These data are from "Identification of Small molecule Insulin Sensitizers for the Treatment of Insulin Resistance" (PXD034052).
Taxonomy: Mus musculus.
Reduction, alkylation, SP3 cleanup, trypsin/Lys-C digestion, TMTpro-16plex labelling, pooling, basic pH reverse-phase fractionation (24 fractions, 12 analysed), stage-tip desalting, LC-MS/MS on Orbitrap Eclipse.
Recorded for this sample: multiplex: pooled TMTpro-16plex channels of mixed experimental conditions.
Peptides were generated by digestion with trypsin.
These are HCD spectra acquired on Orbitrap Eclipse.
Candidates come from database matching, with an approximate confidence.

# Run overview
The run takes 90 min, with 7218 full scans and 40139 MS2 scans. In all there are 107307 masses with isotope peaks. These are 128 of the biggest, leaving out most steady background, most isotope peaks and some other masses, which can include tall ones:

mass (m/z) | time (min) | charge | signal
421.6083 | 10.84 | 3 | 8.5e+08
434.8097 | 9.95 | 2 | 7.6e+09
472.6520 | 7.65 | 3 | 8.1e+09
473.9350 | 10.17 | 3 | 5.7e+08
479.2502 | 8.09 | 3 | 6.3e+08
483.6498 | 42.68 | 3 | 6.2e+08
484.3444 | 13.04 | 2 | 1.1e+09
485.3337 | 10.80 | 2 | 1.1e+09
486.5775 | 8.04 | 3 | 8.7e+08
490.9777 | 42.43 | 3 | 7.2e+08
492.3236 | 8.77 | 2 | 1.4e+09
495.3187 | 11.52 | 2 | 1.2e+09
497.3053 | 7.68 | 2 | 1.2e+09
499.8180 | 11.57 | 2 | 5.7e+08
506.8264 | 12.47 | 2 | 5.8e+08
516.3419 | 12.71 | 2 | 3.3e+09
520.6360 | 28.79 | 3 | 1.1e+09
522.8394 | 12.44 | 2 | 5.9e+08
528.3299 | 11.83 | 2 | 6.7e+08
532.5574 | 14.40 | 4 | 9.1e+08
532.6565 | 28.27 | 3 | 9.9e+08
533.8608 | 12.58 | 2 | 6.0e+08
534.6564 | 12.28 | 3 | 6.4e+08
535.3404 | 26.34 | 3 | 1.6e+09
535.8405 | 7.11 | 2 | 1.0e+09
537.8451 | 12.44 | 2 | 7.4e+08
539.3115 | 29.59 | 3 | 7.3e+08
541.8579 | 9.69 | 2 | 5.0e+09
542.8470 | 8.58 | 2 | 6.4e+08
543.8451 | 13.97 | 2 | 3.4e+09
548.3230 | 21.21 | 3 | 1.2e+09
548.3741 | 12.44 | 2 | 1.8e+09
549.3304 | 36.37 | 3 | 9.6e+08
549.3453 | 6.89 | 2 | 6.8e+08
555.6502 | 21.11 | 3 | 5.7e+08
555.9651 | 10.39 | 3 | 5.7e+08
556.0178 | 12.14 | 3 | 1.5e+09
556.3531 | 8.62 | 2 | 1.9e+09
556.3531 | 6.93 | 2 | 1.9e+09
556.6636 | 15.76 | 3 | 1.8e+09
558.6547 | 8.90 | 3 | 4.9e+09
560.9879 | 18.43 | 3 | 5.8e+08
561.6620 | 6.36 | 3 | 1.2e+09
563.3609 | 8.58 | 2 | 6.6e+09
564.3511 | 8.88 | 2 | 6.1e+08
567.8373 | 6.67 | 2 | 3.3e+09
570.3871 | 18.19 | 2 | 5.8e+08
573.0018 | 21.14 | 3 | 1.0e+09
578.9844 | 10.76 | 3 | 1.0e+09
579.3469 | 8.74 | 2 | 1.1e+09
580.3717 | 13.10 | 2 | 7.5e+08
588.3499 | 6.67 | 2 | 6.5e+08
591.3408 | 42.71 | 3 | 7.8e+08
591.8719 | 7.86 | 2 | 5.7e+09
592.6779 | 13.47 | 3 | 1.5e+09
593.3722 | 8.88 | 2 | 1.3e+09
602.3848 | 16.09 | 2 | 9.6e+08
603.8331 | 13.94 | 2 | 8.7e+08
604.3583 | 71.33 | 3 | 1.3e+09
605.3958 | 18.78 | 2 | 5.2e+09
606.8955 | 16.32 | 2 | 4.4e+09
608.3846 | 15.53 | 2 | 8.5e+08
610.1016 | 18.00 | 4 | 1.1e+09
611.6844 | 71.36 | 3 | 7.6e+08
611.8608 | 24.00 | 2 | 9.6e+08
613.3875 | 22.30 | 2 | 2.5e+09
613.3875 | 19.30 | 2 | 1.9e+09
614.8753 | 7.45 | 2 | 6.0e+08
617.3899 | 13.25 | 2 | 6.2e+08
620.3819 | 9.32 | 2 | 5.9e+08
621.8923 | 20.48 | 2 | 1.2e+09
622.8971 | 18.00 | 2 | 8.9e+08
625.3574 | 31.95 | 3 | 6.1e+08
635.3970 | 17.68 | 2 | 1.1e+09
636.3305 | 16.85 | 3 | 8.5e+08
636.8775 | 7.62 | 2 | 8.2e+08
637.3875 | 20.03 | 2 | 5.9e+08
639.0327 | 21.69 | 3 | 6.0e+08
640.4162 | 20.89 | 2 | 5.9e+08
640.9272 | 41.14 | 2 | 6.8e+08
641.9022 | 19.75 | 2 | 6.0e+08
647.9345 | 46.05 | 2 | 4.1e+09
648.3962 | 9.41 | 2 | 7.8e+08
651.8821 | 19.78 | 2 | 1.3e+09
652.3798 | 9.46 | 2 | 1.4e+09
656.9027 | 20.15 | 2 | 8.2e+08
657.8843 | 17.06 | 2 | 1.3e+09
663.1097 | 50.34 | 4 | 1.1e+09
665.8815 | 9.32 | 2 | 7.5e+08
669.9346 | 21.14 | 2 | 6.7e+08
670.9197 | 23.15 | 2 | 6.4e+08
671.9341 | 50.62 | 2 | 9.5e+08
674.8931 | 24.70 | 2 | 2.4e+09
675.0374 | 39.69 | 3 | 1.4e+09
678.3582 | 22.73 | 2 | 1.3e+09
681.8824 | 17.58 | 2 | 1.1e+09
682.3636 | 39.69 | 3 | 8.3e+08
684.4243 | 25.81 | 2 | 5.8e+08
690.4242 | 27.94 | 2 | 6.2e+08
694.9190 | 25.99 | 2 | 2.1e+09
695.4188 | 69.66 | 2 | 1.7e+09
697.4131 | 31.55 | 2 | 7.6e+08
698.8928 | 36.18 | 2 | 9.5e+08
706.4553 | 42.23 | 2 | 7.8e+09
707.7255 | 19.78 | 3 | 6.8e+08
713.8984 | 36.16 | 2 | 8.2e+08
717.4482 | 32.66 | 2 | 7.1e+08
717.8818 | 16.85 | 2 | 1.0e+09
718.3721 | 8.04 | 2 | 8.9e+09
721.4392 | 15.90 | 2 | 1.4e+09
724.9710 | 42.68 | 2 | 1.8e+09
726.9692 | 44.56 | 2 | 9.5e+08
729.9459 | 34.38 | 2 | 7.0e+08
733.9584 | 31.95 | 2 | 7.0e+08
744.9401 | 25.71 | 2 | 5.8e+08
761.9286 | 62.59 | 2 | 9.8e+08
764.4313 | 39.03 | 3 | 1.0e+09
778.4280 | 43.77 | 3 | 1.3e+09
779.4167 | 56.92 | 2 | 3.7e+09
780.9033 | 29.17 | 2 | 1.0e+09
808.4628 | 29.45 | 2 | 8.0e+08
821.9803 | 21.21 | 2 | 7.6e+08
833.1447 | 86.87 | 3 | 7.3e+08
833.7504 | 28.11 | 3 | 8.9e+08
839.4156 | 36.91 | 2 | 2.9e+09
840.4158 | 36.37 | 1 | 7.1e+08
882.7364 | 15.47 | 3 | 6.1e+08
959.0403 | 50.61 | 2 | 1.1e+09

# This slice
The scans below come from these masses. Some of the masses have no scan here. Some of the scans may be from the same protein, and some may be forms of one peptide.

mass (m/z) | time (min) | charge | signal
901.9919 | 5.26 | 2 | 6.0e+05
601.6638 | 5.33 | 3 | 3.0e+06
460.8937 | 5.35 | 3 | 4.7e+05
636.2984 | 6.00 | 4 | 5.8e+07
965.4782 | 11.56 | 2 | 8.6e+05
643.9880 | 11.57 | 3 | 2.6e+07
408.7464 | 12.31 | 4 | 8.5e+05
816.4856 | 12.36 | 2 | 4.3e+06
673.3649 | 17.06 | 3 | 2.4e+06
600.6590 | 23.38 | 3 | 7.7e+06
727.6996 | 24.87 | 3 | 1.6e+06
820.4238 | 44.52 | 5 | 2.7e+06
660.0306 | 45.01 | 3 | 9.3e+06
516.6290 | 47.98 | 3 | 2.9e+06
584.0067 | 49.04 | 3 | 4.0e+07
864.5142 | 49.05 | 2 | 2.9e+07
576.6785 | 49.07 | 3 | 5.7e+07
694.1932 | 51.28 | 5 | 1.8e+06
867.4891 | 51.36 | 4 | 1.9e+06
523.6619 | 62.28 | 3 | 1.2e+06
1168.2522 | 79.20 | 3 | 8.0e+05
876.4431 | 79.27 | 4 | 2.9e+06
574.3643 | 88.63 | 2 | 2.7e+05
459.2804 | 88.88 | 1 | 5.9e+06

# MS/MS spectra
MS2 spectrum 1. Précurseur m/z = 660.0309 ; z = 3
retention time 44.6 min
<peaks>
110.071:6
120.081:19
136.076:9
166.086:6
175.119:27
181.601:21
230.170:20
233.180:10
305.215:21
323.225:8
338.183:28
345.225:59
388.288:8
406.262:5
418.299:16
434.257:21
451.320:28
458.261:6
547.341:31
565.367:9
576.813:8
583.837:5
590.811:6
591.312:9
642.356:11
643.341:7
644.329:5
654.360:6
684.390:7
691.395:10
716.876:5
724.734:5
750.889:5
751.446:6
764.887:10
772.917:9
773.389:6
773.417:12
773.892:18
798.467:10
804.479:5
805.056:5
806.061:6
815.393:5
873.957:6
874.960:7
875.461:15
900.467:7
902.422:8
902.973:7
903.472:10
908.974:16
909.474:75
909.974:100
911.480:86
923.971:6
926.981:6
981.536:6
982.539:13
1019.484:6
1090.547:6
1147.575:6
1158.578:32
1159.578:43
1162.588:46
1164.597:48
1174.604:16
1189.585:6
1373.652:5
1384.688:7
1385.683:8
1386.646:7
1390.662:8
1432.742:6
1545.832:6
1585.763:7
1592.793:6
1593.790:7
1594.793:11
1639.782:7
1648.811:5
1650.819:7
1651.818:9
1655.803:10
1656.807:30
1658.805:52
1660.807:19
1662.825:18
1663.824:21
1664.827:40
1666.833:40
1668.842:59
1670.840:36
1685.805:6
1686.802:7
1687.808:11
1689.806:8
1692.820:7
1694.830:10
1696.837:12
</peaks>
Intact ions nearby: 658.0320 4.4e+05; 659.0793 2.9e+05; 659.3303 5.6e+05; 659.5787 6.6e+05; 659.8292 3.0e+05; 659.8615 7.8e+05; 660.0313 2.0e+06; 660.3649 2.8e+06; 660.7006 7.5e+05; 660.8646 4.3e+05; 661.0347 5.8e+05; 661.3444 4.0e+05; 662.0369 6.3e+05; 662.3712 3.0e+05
Identified fragments: {"451.320": "y1 +K[TMTpro]", "798.467": "y4 +AFE", "1174.604": "y7 +PQE[Cation:Na]", "772.917": "y11++", "434.257": "b1 +[TMTpro]-E", "547.341": "b2 +L", "691.395": "b4 +GS", "804.479": "b5 +L", "406.262": "a1", "654.360": "parent-NH3+++", "120.081": "imm. F", "305.215": "tag ion", "773.417": "y11++ iso1"}
Peptide call: [TMTpro]-ELGSLPQEAFEK[TMTpro] + a sodium ion in place of a proton (+21.982 Da) (site open)
Confidence: weak
Source protein: Structural maintenance of chromosomes protein 3 (Smc3, Q9CW03), if the peptide is right

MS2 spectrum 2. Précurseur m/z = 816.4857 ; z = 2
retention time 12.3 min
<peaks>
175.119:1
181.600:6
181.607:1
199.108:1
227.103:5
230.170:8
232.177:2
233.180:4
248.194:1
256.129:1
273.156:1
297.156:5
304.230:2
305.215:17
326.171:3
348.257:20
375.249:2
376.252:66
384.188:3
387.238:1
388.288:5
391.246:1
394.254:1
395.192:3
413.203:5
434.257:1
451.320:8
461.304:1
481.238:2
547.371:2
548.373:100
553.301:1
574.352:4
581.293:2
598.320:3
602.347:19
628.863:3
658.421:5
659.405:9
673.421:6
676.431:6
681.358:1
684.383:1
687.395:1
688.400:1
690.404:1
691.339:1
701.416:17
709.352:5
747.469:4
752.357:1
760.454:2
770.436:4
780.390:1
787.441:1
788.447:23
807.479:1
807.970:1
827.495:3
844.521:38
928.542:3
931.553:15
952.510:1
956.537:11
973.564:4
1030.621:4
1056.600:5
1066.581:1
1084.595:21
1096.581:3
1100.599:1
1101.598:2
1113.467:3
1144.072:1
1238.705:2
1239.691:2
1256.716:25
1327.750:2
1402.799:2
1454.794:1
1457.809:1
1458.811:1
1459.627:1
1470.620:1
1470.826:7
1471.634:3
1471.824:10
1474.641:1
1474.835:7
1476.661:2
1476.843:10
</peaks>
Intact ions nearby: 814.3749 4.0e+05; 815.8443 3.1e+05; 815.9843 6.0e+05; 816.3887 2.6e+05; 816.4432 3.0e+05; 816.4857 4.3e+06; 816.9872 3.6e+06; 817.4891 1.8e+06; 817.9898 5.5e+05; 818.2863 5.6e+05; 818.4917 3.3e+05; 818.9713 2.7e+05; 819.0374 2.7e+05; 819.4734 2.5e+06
Identified fragments: {"451.320": "y1 +K[TMTpro]", "548.373": "y2 +P", "676.431": "y3 +Q", "747.469": "y4 +A", "844.521": "y5 +P", "931.553": "y6 +S", "1030.621": "y7 +V", "1256.716": "y9 +PE", "628.863": "y9++", "376.252": "b1 +[TMTpro]-A", "602.347": "b3 +PE", "701.416": "b4 +V", "788.447": "b5 +S", "956.537": "b7 +PA", "1084.595": "b8 +Q", "658.421": "y3-H2O", "659.405": "y3-NH3", "827.495": "y5-NH3", "1238.705": "y9-H2O", "1239.691": "y9-NH3", "770.436": "b5-H2O", "1066.581": "b8-H2O", "348.257": "a1", "574.352": "a3", "673.421": "a4", "760.454": "a5", "928.542": "a7", "1056.600": "a8", "807.479": "parent-H2O++", "807.970": "parent-NH3++", "199.108": "internal PE-CO", "227.103": "internal PE", "256.129": "internal SPA", "297.156": "internal PAQ", "326.171": "internal PEV", "384.188": "internal SPAQ", "413.203": "internal PEVS", "581.293": "internal PEVSPA", "305.215": "tag ion"}
Peptide call: [TMTpro]-APEVSPAQPK[TMTpro]
Confidence: very strong
Source protein: Protein PRRC2C (Prrc2c, Q3TLH4)

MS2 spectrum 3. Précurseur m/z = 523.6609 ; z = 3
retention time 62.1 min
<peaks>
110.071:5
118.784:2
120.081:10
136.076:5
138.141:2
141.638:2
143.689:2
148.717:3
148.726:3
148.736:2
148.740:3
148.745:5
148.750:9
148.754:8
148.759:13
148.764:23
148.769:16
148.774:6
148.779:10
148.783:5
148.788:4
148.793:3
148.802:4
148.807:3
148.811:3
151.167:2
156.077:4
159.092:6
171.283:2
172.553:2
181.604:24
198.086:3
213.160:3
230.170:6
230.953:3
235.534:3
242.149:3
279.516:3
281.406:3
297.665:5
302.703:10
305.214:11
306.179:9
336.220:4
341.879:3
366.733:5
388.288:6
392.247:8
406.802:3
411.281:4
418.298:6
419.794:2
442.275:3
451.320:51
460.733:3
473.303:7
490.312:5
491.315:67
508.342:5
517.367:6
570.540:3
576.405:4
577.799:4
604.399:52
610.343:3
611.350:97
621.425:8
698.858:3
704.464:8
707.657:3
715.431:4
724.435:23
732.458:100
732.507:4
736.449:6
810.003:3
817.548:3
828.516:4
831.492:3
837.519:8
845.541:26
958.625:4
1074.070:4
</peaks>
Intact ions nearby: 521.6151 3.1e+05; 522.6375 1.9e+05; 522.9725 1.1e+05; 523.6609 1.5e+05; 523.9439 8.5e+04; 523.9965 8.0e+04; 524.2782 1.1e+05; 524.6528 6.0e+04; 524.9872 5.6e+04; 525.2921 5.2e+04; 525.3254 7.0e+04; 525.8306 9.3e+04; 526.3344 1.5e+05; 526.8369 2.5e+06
Identified fragments: {"451.320": "y1 +K[TMTpro]", "611.350": "y2 +C[Carbamidomethyl]", "306.179": "y2++", "724.435": "y3 +L", "837.519": "y4 +L", "392.247": "b1 +[TMTpro]-S", "491.315": "b2 +V", "604.399": "b3 +L", "732.458": "b4 +Q", "845.541": "b5 +L", "958.625": "b6 +L", "297.665": "y2-NH3++", "473.303": "b2-H2O", "715.431": "b4-NH3", "828.516": "b5-NH3", "576.405": "a3", "704.464": "a4", "817.548": "a5", "213.160": "internal VL", "242.149": "internal LQ", "305.214": "tag ion"}
Peptide call: [TMTpro]-SVLQLLC[Carbamidomethyl]K[TMTpro]
Confidence: very strong
Source protein: DNA helicase B (Helb, Q6NVF4)

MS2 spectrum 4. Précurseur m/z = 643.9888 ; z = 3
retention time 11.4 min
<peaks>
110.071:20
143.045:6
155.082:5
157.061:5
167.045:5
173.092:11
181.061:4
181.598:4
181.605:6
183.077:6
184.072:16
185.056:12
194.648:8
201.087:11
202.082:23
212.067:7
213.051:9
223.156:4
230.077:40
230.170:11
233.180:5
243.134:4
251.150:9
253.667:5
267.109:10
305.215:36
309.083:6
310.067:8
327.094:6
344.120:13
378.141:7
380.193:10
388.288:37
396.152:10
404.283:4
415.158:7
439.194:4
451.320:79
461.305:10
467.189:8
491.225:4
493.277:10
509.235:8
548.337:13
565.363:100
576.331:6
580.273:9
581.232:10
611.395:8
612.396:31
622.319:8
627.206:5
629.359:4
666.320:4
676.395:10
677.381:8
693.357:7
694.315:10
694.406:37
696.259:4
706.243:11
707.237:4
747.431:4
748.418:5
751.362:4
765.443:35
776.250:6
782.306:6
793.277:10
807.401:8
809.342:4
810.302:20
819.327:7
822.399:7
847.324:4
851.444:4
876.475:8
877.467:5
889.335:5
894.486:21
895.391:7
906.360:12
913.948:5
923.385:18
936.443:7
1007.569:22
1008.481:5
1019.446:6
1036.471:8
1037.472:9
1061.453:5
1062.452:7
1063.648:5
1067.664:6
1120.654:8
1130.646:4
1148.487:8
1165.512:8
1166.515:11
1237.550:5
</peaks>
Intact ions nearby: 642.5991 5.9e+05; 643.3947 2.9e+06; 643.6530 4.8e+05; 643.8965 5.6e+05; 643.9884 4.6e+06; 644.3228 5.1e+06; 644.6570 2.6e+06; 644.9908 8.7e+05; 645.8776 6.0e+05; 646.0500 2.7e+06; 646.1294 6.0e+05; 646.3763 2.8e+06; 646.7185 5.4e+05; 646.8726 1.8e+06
Identified fragments: {"451.320": "y1 +K[TMTpro]", "565.363": "y2 +N", "694.406": "y3 +E", "765.443": "y4 +A", "894.486": "y5 +E", "1007.569": "y6 +L", "1120.654": "y7 +L", "629.359": "y8++ +H", "230.077": "b2 +ND", "344.120": "b3 +N", "415.158": "b4 +A", "810.302": "b7 +EEH", "923.385": "b8 +L", "1036.471": "b9 +L", "1165.512": "b10 +E", "548.337": "y2-NH3", "676.395": "y3-H2O", "677.381": "y3-NH3", "747.431": "y4-H2O", "748.418": "y4-NH3", "876.475": "y5-H2O", "877.467": "y5-NH3", "212.067": "b2-H2O", "213.051": "b2-NH3", "327.094": "b3-NH3", "793.277": "b7-NH3", "906.360": "b8-NH3", "1019.446": "b9-NH3", "1148.487": "b10-NH3", "202.082": "a2", "782.306": "a7", "895.391": "a8", "1008.481": "a9", "173.092": "internal AE-CO", "183.077": "internal AE-H2O", "201.087": "internal AE", "223.156": "internal HL-CO", "243.134": "internal LE", "251.150": "internal HL", "267.109": "internal EH", "378.141": "internal EEH-H2O", "380.193": "internal EHL", "396.152": "internal EEH", "467.189": "internal AEEH", "493.277": "internal EHLL", "509.235": "internal EEHL", "110.071": "imm. H", "305.215": "tag ion", "1037.472": "b9 iso1", "1166.515": "b10 iso1"}
Peptide call: NDNAEEHLLEAENK[TMTpro]
Confidence: very strong
Source protein: B-cell receptor-associated protein 29 (Bcap29, Q61334)

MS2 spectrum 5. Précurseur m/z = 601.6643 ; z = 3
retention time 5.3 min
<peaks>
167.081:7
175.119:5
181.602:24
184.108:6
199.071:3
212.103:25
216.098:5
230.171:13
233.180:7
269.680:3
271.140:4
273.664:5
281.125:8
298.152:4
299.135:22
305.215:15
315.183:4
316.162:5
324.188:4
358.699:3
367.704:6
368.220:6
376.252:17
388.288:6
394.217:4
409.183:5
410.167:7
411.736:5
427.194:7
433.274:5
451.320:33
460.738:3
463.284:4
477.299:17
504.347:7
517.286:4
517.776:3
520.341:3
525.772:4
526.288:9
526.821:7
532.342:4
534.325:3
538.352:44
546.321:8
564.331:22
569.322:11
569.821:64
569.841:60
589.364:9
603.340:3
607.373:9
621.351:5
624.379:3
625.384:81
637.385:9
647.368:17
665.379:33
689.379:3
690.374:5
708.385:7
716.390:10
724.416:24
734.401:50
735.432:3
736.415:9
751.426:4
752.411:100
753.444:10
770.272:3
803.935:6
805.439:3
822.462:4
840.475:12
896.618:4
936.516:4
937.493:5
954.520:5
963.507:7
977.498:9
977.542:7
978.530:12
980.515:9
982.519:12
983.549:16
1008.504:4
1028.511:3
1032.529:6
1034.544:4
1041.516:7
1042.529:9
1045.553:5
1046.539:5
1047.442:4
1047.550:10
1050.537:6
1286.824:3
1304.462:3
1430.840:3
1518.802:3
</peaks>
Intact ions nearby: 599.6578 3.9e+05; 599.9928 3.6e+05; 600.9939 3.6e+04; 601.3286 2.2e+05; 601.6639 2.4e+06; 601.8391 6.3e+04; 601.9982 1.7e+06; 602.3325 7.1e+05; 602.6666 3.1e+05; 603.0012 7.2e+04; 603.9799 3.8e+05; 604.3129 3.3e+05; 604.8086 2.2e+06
Identified fragments: {"451.320": "y1 +K[TMTpro]", "538.352": "y2 +S", "269.680": "y2++", "625.384": "y3 +S", "753.444": "y4 +Q", "840.475": "y5 +S", "954.520": "y6 +N", "526.288": "y7++ +P", "376.252": "b1 +[TMTpro]-A", "477.299": "b2 +T", "564.331": "b3 +S", "665.379": "b4 +T", "752.411": "b5 +S", "963.507": "b7 +PN", "1050.537": "b8 +S", "520.341": "y2-H2O", "607.373": "y3-H2O", "735.432": "y4-H2O", "736.415": "y4-NH3", "368.220": "y4-H2O++", "822.462": "y5-H2O", "411.736": "y5-H2O++", "936.516": "y6-H2O", "937.493": "y6-NH3", "1034.544": "y7-NH3", "517.286": "y7-H2O++", "517.776": "y7-NH3++", "546.321": "b3-H2O", "647.368": "b4-H2O", "734.401": "b5-H2O", "1032.529": "b8-H2O", "637.385": "a4", "724.416": "a5", "184.108": "internal PN-CO", "212.103": "internal PN", "216.098": "internal SQ", "281.125": "internal SPN-H2O", "299.135": "internal SPN", "427.194": "internal PNSQ", "305.215": "tag ion"}
Peptide call: [TMTpro]-ATSTSPNSQSSK[TMTpro]
Confidence: very strong
Source protein: Protein PRRC2C (Prrc2c, Q3TLH4)

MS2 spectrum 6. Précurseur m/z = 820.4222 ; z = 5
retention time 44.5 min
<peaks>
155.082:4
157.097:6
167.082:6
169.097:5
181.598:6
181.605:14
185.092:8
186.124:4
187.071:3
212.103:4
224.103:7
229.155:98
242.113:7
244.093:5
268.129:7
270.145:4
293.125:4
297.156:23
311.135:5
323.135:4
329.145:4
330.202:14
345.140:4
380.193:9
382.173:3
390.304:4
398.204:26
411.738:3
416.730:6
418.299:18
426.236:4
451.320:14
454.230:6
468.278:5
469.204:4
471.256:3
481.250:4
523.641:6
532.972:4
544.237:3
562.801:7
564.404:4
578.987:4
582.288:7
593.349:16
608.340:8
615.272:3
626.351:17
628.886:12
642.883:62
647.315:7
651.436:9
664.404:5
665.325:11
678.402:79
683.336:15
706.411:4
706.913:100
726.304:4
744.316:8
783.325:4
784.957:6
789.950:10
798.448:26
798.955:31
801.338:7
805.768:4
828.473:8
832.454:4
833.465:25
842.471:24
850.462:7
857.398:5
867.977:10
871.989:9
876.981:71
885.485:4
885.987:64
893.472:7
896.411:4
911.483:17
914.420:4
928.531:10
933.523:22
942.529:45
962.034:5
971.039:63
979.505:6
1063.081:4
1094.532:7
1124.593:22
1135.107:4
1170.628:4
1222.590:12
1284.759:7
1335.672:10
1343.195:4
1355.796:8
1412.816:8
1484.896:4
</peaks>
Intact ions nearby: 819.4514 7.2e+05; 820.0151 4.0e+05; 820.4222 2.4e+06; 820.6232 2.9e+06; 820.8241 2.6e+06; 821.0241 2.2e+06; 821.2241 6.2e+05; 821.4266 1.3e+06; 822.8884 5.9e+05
Identified fragments: none
Peptide call: unassigned

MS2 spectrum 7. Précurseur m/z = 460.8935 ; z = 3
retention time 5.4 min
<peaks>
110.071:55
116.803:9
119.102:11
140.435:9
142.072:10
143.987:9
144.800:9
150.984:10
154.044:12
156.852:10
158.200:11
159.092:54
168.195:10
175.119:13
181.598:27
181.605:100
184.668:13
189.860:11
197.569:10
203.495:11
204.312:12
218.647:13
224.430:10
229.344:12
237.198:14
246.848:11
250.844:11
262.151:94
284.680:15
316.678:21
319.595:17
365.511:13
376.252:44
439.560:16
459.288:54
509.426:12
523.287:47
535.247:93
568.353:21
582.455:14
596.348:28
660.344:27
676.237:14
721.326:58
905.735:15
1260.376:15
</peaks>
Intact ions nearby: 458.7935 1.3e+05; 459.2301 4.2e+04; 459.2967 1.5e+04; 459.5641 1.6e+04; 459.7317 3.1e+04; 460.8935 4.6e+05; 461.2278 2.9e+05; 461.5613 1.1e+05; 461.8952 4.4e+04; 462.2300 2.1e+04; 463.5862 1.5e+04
Identified fragments: {"175.119": "y1 +R", "262.151": "y2 +S", "535.247": "y5 +GTD", "721.326": "y6 +W", "376.252": "b1 +[TMTpro]-A", "523.287": "b2 +M[Oxidation]", "660.344": "b3 +H", "459.288": "b2-CH4SO", "596.348": "b3-CH4SO", "439.560": "parent-CH4SO+++", "110.071": "imm. H", "159.092": "imm. W"}
Peptide call: [TMTpro]-AM[Oxidation]HWGTDSR
Confidence: very strong
Source protein: Guanine nucleotide-binding protein G(I)/G(S)/G(T) subunit beta-1 (Gnb1, P62874) (or a close relative)

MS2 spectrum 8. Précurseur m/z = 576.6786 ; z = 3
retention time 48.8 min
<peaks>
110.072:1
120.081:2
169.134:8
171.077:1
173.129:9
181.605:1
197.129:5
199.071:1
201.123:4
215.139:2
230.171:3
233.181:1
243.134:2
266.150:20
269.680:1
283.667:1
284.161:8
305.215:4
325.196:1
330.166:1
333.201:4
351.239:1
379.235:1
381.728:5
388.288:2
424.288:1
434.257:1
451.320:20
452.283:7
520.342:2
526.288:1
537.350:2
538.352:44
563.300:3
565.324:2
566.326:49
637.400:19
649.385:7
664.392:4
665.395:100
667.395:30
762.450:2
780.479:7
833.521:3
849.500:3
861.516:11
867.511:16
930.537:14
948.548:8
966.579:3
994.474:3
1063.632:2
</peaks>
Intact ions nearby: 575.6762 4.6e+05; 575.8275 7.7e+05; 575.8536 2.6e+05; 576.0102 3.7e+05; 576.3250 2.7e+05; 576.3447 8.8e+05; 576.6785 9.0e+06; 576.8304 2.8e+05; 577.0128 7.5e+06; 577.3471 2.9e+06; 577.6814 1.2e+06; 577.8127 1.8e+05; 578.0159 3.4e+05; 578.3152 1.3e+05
Identified fragments: {"451.320": "y1 +K[TMTpro]", "538.352": "y2 +S", "269.680": "y2++", "667.395": "y3 +E", "780.479": "y4 +L", "867.511": "y5 +S", "434.257": "y5++", "966.579": "y6 +V", "1063.632": "y7 +P", "452.283": "b1 +[TMTpro]-F", "566.326": "b2 +N", "665.395": "b3 +V", "762.450": "b4 +P", "861.516": "b5 +V", "948.548": "b6 +S", "520.342": "y2-H2O", "649.385": "y3-H2O", "325.196": "y3-H2O++", "849.500": "y5-H2O", "930.537": "b6-H2O", "424.288": "a1", "637.400": "a3", "833.521": "a5", "169.134": "internal VP-CO", "173.129": "internal SL-CO", "197.129": "internal VP", "201.123": "internal SL", "215.139": "internal LE-CO", "243.134": "internal LE", "266.150": "internal PVS-H2O", "284.161": "internal PVS", "330.166": "internal SLE", "526.288": "internal PVSLE", "120.081": "imm. F", "305.215": "tag ion"}
Peptide call: [TMTpro]-FNVPVSLESK[TMTpro]
Confidence: very strong
Source protein: SAP domain-containing ribonucleoprotein (Sarnp, Q9D1J3)

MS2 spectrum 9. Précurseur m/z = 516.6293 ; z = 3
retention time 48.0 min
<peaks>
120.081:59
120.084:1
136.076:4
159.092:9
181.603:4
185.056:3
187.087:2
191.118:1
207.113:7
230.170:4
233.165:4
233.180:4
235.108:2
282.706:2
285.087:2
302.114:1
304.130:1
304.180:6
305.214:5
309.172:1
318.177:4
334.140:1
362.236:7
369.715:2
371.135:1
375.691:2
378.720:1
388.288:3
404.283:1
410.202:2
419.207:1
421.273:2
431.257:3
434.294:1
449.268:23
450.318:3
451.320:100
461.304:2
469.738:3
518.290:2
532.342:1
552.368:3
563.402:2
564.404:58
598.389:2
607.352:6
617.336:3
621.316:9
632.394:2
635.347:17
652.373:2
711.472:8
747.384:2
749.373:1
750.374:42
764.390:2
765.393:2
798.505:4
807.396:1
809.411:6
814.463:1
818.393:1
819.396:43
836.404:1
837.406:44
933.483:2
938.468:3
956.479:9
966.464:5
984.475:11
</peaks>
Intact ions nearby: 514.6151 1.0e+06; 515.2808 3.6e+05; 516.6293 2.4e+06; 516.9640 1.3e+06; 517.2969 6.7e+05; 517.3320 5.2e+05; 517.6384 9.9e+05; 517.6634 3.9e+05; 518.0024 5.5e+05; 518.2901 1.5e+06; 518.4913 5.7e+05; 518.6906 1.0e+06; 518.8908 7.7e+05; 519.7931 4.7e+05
Identified fragments: {"451.320": "y1 +K[TMTpro]", "564.404": "y2 +L", "282.706": "y2++", "711.472": "y3 +F", "798.505": "y4 +S", "362.236": "b1 +[TMTpro]-G", "449.268": "b2 +S", "635.347": "b3 +W", "750.374": "b4 +D", "837.406": "b5 +S", "984.475": "b6 +F", "434.294": "y1-NH3", "431.257": "b2-H2O", "617.336": "b3-H2O", "819.396": "b5-H2O", "966.464": "b6-H2O", "421.273": "a2", "607.352": "a3", "809.411": "a5", "956.479": "a6", "207.113": "internal SF-CO", "235.108": "internal SF", "302.114": "internal WD", "120.081": "imm. F", "159.092": "imm. W", "305.214": "tag ion"}
Peptide call: [TMTpro]-GSWDSFLK[TMTpro]
Confidence: very strong
Source protein: Guanine nucleotide-binding protein G(I)/G(S)/G(T) subunit beta-1 (Gnb1, P62874) (or a close relative)

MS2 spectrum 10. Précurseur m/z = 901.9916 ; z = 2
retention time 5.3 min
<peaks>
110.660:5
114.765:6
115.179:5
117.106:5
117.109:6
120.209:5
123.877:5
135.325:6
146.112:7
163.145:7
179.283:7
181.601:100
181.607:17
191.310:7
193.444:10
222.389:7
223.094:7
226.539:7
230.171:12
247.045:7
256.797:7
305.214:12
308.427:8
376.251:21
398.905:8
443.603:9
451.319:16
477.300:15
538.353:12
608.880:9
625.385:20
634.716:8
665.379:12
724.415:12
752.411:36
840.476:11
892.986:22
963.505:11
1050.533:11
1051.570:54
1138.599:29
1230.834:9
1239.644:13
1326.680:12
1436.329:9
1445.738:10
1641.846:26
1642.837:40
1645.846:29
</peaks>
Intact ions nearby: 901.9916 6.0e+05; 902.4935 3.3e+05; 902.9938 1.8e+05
The same neutral mass as scan 5, at another charge and at about the same time. Shared peaks include scan 5's b4, b5, b7, b8, y1, y2, y3 and y5.
Identified fragments: {"451.319": "y1 +K[TMTpro]", "538.353": "y2 +S", "625.385": "y3 +S", "840.476": "y5 +SQ", "1051.570": "y7 +PN", "1138.599": "y8 +S", "1239.644": "y9 +T", "1326.680": "y10 +S", "376.251": "b1 +[TMTpro]-A", "477.300": "b2 +T", "665.379": "b4 +ST", "752.411": "b5 +S", "963.505": "b7 +PN", "1050.533": "b8 +S", "724.415": "a5", "892.986": "parent-H2O++", "305.214": "tag ion"}
Peptide call: [TMTpro]-ATSTSPNSQSSK[TMTpro]
Confidence: very strong
Source protein: Protein PRRC2C (Prrc2c, Q3TLH4)

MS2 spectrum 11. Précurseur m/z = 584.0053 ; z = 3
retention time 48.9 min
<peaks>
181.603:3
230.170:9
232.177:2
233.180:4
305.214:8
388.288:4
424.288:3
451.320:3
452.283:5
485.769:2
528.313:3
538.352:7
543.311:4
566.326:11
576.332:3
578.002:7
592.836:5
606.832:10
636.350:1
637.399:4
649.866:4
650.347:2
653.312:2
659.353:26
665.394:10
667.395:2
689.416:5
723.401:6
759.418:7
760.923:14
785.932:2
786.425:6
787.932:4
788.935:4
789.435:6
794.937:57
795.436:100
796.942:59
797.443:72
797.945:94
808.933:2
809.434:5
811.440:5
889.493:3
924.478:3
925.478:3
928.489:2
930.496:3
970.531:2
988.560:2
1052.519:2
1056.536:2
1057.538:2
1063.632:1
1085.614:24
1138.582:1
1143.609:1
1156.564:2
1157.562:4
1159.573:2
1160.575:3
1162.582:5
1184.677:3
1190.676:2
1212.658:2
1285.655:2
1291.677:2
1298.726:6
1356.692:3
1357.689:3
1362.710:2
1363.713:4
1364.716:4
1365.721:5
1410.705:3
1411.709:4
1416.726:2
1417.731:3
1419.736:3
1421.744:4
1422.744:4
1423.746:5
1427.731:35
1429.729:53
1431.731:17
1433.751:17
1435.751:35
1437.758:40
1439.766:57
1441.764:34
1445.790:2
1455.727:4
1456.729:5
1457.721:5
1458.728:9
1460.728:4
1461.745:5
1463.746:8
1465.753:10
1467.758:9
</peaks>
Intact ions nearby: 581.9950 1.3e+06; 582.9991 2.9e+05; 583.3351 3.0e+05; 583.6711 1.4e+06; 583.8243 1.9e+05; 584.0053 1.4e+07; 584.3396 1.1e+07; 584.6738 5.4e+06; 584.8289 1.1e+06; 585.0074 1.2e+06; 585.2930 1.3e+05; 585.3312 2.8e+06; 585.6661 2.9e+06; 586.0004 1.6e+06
Identified fragments: none
Peptide call: unidentified

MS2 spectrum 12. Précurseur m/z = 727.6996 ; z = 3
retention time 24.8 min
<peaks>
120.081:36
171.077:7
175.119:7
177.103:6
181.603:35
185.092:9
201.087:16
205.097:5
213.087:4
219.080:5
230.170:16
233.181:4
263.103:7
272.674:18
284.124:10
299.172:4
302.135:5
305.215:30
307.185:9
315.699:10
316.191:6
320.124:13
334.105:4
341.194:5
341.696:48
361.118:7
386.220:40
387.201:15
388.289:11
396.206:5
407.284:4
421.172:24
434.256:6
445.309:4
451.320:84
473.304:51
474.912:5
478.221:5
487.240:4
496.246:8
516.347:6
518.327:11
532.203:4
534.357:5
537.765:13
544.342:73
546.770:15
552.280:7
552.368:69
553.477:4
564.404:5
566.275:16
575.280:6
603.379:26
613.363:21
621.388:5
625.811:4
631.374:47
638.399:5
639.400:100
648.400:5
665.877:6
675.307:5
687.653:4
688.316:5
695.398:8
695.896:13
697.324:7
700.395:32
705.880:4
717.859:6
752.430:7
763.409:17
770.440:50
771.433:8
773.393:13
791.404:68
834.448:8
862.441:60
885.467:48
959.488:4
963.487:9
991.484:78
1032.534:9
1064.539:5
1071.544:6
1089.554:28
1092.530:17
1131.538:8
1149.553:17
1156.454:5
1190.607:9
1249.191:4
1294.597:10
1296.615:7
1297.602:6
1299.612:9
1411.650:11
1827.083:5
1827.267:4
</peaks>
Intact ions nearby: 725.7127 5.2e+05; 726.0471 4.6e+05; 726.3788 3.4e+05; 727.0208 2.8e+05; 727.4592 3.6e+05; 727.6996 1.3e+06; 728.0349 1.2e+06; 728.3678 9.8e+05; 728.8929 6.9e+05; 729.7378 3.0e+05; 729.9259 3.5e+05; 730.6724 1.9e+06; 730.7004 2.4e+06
Identified fragments: {"451.320": "y1 +K[TMTpro]", "552.368": "y2 +T", "639.400": "y3 +S", "770.440": "y4 +M", "885.467": "y5 +D", "1032.534": "y6 +F", "1089.554": "y7 +G", "1190.607": "y8 +T", "473.304": "b2 +[TMTpro]-PA", "544.342": "b3 +A", "631.374": "b4 +S", "791.404": "b5 +C[Carbamidomethyl]", "862.441": "b6 +A", "991.484": "b7 +E", "1092.530": "b8 +T", "1149.553": "b9 +G", "1296.615": "b10 +F", "1411.650": "b11 +D", "534.357": "y2-H2O", "621.388": "y3-H2O", "752.430": "y4-H2O", "1071.544": "y7-H2O", "613.363": "b4-H2O", "773.393": "b5-H2O", "1131.538": "b9-H2O", "445.309": "a2", "516.347": "a3", "603.379": "a4", "763.409": "a5", "834.448": "a6", "963.487": "a7", "1064.539": "a8", "177.103": "internal GF-CO", "201.087": "internal AE", "205.097": "internal GF", "219.080": "internal MS", "263.103": "internal FD", "284.124": "internal AET-H2O", "302.135": "internal AET", "320.124": "internal GFD", "334.105": "internal DMS", "361.118": "internal C[Carbamidomethyl]AE", "421.172": "internal TGFD", "120.081": "imm. F", "305.215": "tag ion"}
Peptide call: [TMTpro]-PAASC[Carbamidomethyl]AETGFDMSTK[TMTpro]
Confidence: very strong
Source protein: Tax1-binding protein 1 homolog (Tax1bp1, Q3UKC1)

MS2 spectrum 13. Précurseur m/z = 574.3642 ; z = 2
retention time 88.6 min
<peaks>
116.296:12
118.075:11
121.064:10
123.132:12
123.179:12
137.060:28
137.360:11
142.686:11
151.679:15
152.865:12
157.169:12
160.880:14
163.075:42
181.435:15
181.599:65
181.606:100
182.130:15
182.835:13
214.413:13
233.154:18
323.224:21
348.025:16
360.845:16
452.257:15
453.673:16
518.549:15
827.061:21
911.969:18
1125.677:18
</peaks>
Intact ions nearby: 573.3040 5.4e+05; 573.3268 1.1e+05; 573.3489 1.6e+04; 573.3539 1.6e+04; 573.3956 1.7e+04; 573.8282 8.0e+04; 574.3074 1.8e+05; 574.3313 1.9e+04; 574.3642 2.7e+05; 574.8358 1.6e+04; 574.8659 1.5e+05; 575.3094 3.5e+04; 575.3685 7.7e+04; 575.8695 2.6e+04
Identified fragments: none
Peptide call: unidentified

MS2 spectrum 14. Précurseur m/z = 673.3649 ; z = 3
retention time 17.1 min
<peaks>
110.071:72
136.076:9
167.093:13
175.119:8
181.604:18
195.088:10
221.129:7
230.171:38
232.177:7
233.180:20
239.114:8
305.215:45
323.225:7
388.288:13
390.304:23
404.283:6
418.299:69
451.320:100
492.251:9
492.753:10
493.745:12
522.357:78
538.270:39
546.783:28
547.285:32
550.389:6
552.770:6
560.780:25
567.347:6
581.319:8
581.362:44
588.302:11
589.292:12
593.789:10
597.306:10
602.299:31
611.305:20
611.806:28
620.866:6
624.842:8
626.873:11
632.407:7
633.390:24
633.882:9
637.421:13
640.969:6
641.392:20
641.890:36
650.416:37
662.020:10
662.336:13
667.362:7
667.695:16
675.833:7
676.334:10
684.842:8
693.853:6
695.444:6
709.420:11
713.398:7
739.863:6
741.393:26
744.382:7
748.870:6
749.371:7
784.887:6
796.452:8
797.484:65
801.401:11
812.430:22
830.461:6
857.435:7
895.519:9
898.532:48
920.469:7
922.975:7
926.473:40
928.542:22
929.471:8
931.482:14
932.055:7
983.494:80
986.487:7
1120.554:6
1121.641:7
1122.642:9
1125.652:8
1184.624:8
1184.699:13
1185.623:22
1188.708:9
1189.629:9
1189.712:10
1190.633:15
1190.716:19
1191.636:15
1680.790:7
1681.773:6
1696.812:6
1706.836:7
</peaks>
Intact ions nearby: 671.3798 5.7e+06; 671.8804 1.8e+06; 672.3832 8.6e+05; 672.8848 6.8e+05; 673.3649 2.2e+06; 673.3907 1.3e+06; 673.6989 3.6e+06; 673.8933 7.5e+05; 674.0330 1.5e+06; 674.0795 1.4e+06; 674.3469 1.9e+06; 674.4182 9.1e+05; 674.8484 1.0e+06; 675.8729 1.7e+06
Identified fragments: {"451.320": "y1 +K[TMTpro]", "522.357": "y2 +A", "650.416": "y3 +Q", "797.484": "y4 +F", "898.532": "y5 +T", "418.299": "b1 +[TMTpro]-L", "581.362": "b2 +Y", "741.393": "b3 +C[Carbamidomethyl]", "812.430": "b4 +A", "926.473": "b5 +N", "983.494": "b6 +G", "1120.554": "b7 +H", "560.780": "b7++", "611.305": "b8++ +T", "684.842": "b9++ +F", "748.870": "b10++ +Q", "632.407": "y3-H2O", "633.390": "y3-NH3", "1189.629": "y8-NH3", "602.299": "b8-H2O++", "675.833": "b9-H2O++", "739.863": "b10-H2O++", "390.304": "a1", "713.398": "a3", "667.362": "parent-H2O+++", "667.695": "parent-NH3+++", "167.093": "internal GH-CO", "195.088": "internal GH", "239.114": "internal HT", "110.071": "imm. H", "136.076": "imm. Y", "305.215": "tag ion", "611.806": "b8++ iso1", "676.334": "b9-H2O++ iso1", "749.371": "b10++ iso1"}
Peptide call: [TMTpro]-LYC[Carbamidomethyl]ANGHTFQAK[TMTpro]
Confidence: very strong
Source protein: Protein kinase C iota type (Prkci, Q62074)

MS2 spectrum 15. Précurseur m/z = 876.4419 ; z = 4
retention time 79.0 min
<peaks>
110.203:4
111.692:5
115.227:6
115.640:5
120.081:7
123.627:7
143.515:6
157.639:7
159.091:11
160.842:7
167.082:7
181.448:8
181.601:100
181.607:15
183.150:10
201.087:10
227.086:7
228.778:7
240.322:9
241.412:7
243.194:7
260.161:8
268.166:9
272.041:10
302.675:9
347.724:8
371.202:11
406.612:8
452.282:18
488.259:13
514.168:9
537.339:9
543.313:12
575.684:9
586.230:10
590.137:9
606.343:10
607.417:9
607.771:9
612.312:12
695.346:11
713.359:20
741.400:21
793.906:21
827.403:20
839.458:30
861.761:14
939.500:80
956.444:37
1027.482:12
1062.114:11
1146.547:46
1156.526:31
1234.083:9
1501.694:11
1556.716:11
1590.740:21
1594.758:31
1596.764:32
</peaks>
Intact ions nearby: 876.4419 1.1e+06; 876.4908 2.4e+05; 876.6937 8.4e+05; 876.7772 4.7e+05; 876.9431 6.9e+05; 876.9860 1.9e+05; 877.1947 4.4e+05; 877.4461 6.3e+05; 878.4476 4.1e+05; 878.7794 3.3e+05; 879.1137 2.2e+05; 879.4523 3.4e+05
Identified fragments: {"488.259": "y4", "741.400": "y7 +PGV", "371.202": "y7++", "939.500": "y9 +PT", "1556.716": "y16", "452.282": "b1 +[TMTpro]-F", "612.312": "b2 +C[Carbamidomethyl]", "713.359": "b3 +T", "827.403": "b5 +GG", "956.444": "b6 +E", "1027.482": "b7 +A", "1156.526": "b8 +E", "695.346": "b3-H2O", "268.166": "internal PLG", "607.417": "internal PLGLLL", "120.081": "imm. F"}
Peptide call: [TMTpro]-FC[Carbamidomethyl]TGGEAEPSPLGLLLSC[Carbamidomethyl]GGNAAPTPGVGQQR
Confidence: strong
Source protein: Choline kinase alpha (Chka, O54804)

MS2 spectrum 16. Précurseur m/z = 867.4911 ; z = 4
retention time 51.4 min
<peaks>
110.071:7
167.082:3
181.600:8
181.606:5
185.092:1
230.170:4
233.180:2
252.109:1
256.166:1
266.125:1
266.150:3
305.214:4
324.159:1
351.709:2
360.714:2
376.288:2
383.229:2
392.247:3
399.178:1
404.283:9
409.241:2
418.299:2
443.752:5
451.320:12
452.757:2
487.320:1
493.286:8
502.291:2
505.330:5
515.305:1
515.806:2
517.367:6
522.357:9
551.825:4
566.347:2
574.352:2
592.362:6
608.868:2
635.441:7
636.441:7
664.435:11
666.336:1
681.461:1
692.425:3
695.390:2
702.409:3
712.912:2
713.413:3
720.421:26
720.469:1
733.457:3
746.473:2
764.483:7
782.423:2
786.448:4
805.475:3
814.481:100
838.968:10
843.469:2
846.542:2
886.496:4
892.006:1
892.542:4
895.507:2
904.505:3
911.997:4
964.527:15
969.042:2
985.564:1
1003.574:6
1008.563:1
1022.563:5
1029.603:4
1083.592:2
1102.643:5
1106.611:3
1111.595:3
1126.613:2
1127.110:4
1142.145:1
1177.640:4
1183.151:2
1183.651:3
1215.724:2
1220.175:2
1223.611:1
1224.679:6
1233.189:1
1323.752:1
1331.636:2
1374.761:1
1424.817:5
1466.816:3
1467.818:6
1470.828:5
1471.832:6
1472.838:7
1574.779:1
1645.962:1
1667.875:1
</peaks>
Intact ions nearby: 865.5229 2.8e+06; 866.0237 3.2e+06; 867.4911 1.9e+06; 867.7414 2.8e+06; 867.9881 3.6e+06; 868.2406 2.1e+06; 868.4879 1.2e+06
Identified fragments: {"451.320": "y1 +K[TMTpro]", "522.357": "y2 +A", "635.441": "y3 +L", "764.483": "y4 +E", "892.542": "y5 +Q", "1029.603": "y6 +H", "515.305": "y6++", "1424.817": "y10", "712.912": "y10++", "786.448": "y11++ +F", "843.469": "y12++ +N", "911.997": "y13++ +H", "1126.613": "y18++", "1183.151": "y19++ +L", "392.247": "b1 +[TMTpro]-S", "505.330": "b2 +L", "592.362": "b3 +S", "720.421": "b4 +Q", "904.505": "b6 +PS", "1003.574": "b7 +V", "1102.643": "b8 +V", "1215.724": "b9 +L", "746.473": "y4-H2O", "487.320": "b2-H2O", "574.352": "b3-H2O", "702.409": "b4-H2O", "886.496": "b6-H2O", "985.564": "b7-H2O", "692.425": "a4", "383.229": "internal PSVV", "399.178": "internal HNF", "110.071": "imm. H", "305.214": "tag ion", "713.413": "y10++ iso1", "1183.651": "y19++ iso1"}
Peptide call: [TMTpro]-SLSQPSVVLSGTAIHNFPAVQHQELAK[TMTpro]
Confidence: very strong
Source protein: Protein PRRC2C (Prrc2c, Q3TLH4)

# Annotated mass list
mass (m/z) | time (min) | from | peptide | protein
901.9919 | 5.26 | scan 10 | [TMTpro]-ATSTSPNSQSSK[TMTpro] | Prrc2c
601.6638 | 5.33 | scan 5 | [TMTpro]-ATSTSPNSQSSK[TMTpro] | Prrc2c
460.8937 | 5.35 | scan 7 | [TMTpro]-AM[Oxidation]HWGTDSR | Gnb1 (or a close relative)
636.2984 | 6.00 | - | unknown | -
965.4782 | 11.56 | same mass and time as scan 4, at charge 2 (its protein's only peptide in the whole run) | NDNAEEHLLEAENK[TMTpro] | Bcap29 (rests on one peptide)
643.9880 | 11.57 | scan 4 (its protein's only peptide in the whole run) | NDNAEEHLLEAENK[TMTpro] | Bcap29 (rests on one peptide)
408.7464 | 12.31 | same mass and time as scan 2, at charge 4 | [TMTpro]-APEVSPAQPK[TMTpro] | Prrc2c
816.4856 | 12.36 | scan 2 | [TMTpro]-APEVSPAQPK[TMTpro] | Prrc2c
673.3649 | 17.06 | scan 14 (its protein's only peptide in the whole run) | [TMTpro]-LYC[Carbamidomethyl]ANGHTFQAK[TMTpro] | Prkci (rests on one peptide)
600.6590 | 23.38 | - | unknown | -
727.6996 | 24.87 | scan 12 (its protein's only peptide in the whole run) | [TMTpro]-PAASC[Carbamidomethyl]AETGFDMSTK[TMTpro] | Tax1bp1 (rests on one peptide)
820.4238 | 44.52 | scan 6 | unknown | -
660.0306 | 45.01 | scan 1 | [TMTpro]-ELGSLPQEAFEK[TMTpro] plus a sodium ion in place of a proton (+21.982 Da), site not determined (only a guess) | Smc3, if the peptide is right
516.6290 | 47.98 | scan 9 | [TMTpro]-GSWDSFLK[TMTpro] | Gnb1 (or a close relative)
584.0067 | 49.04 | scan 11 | unknown | -
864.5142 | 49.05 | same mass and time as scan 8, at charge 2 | [TMTpro]-FNVPVSLESK[TMTpro] | Sarnp
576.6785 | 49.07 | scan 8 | [TMTpro]-FNVPVSLESK[TMTpro] | Sarnp
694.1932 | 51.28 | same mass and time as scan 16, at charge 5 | [TMTpro]-SLSQPSVVLSGTAIHNFPAVQHQELAK[TMTpro] | Prrc2c
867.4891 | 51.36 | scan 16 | [TMTpro]-SLSQPSVVLSGTAIHNFPAVQHQELAK[TMTpro] | Prrc2c
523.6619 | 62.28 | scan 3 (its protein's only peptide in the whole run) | [TMTpro]-SVLQLLC[Carbamidomethyl]K[TMTpro] | Helb (rests on one peptide)
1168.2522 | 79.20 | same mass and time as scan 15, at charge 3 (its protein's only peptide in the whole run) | [TMTpro]-FC[Carbamidomethyl]TGGEAEPSPLGLLLSC[Carbamidomethyl]GGNAAPTPGVGQQR | Chka (rests on one peptide)
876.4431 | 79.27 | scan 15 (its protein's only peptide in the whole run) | [TMTpro]-FC[Carbamidomethyl]TGGEAEPSPLGLLLSC[Carbamidomethyl]GGNAAPTPGVGQQR | Chka (rests on one peptide)
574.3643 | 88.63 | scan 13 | unknown | -
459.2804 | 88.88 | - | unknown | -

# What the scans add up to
- Scans 2, 5, 10 and 16: 3 peptides of Protein PRRC2C (Prrc2c, Q3TLH4). These scans cover residues 98-107, 2429-2455 and 2642-2653 of its 2846 residues.
- Scans 7 and 9: 2 peptides of Guanine nucleotide-binding protein G(I)/G(S)/G(T) subunit beta-1 (Gnb1, P62874). These scans cover residues 60-68 and 330-337 of its 340 residues. Each could also come from a close relative.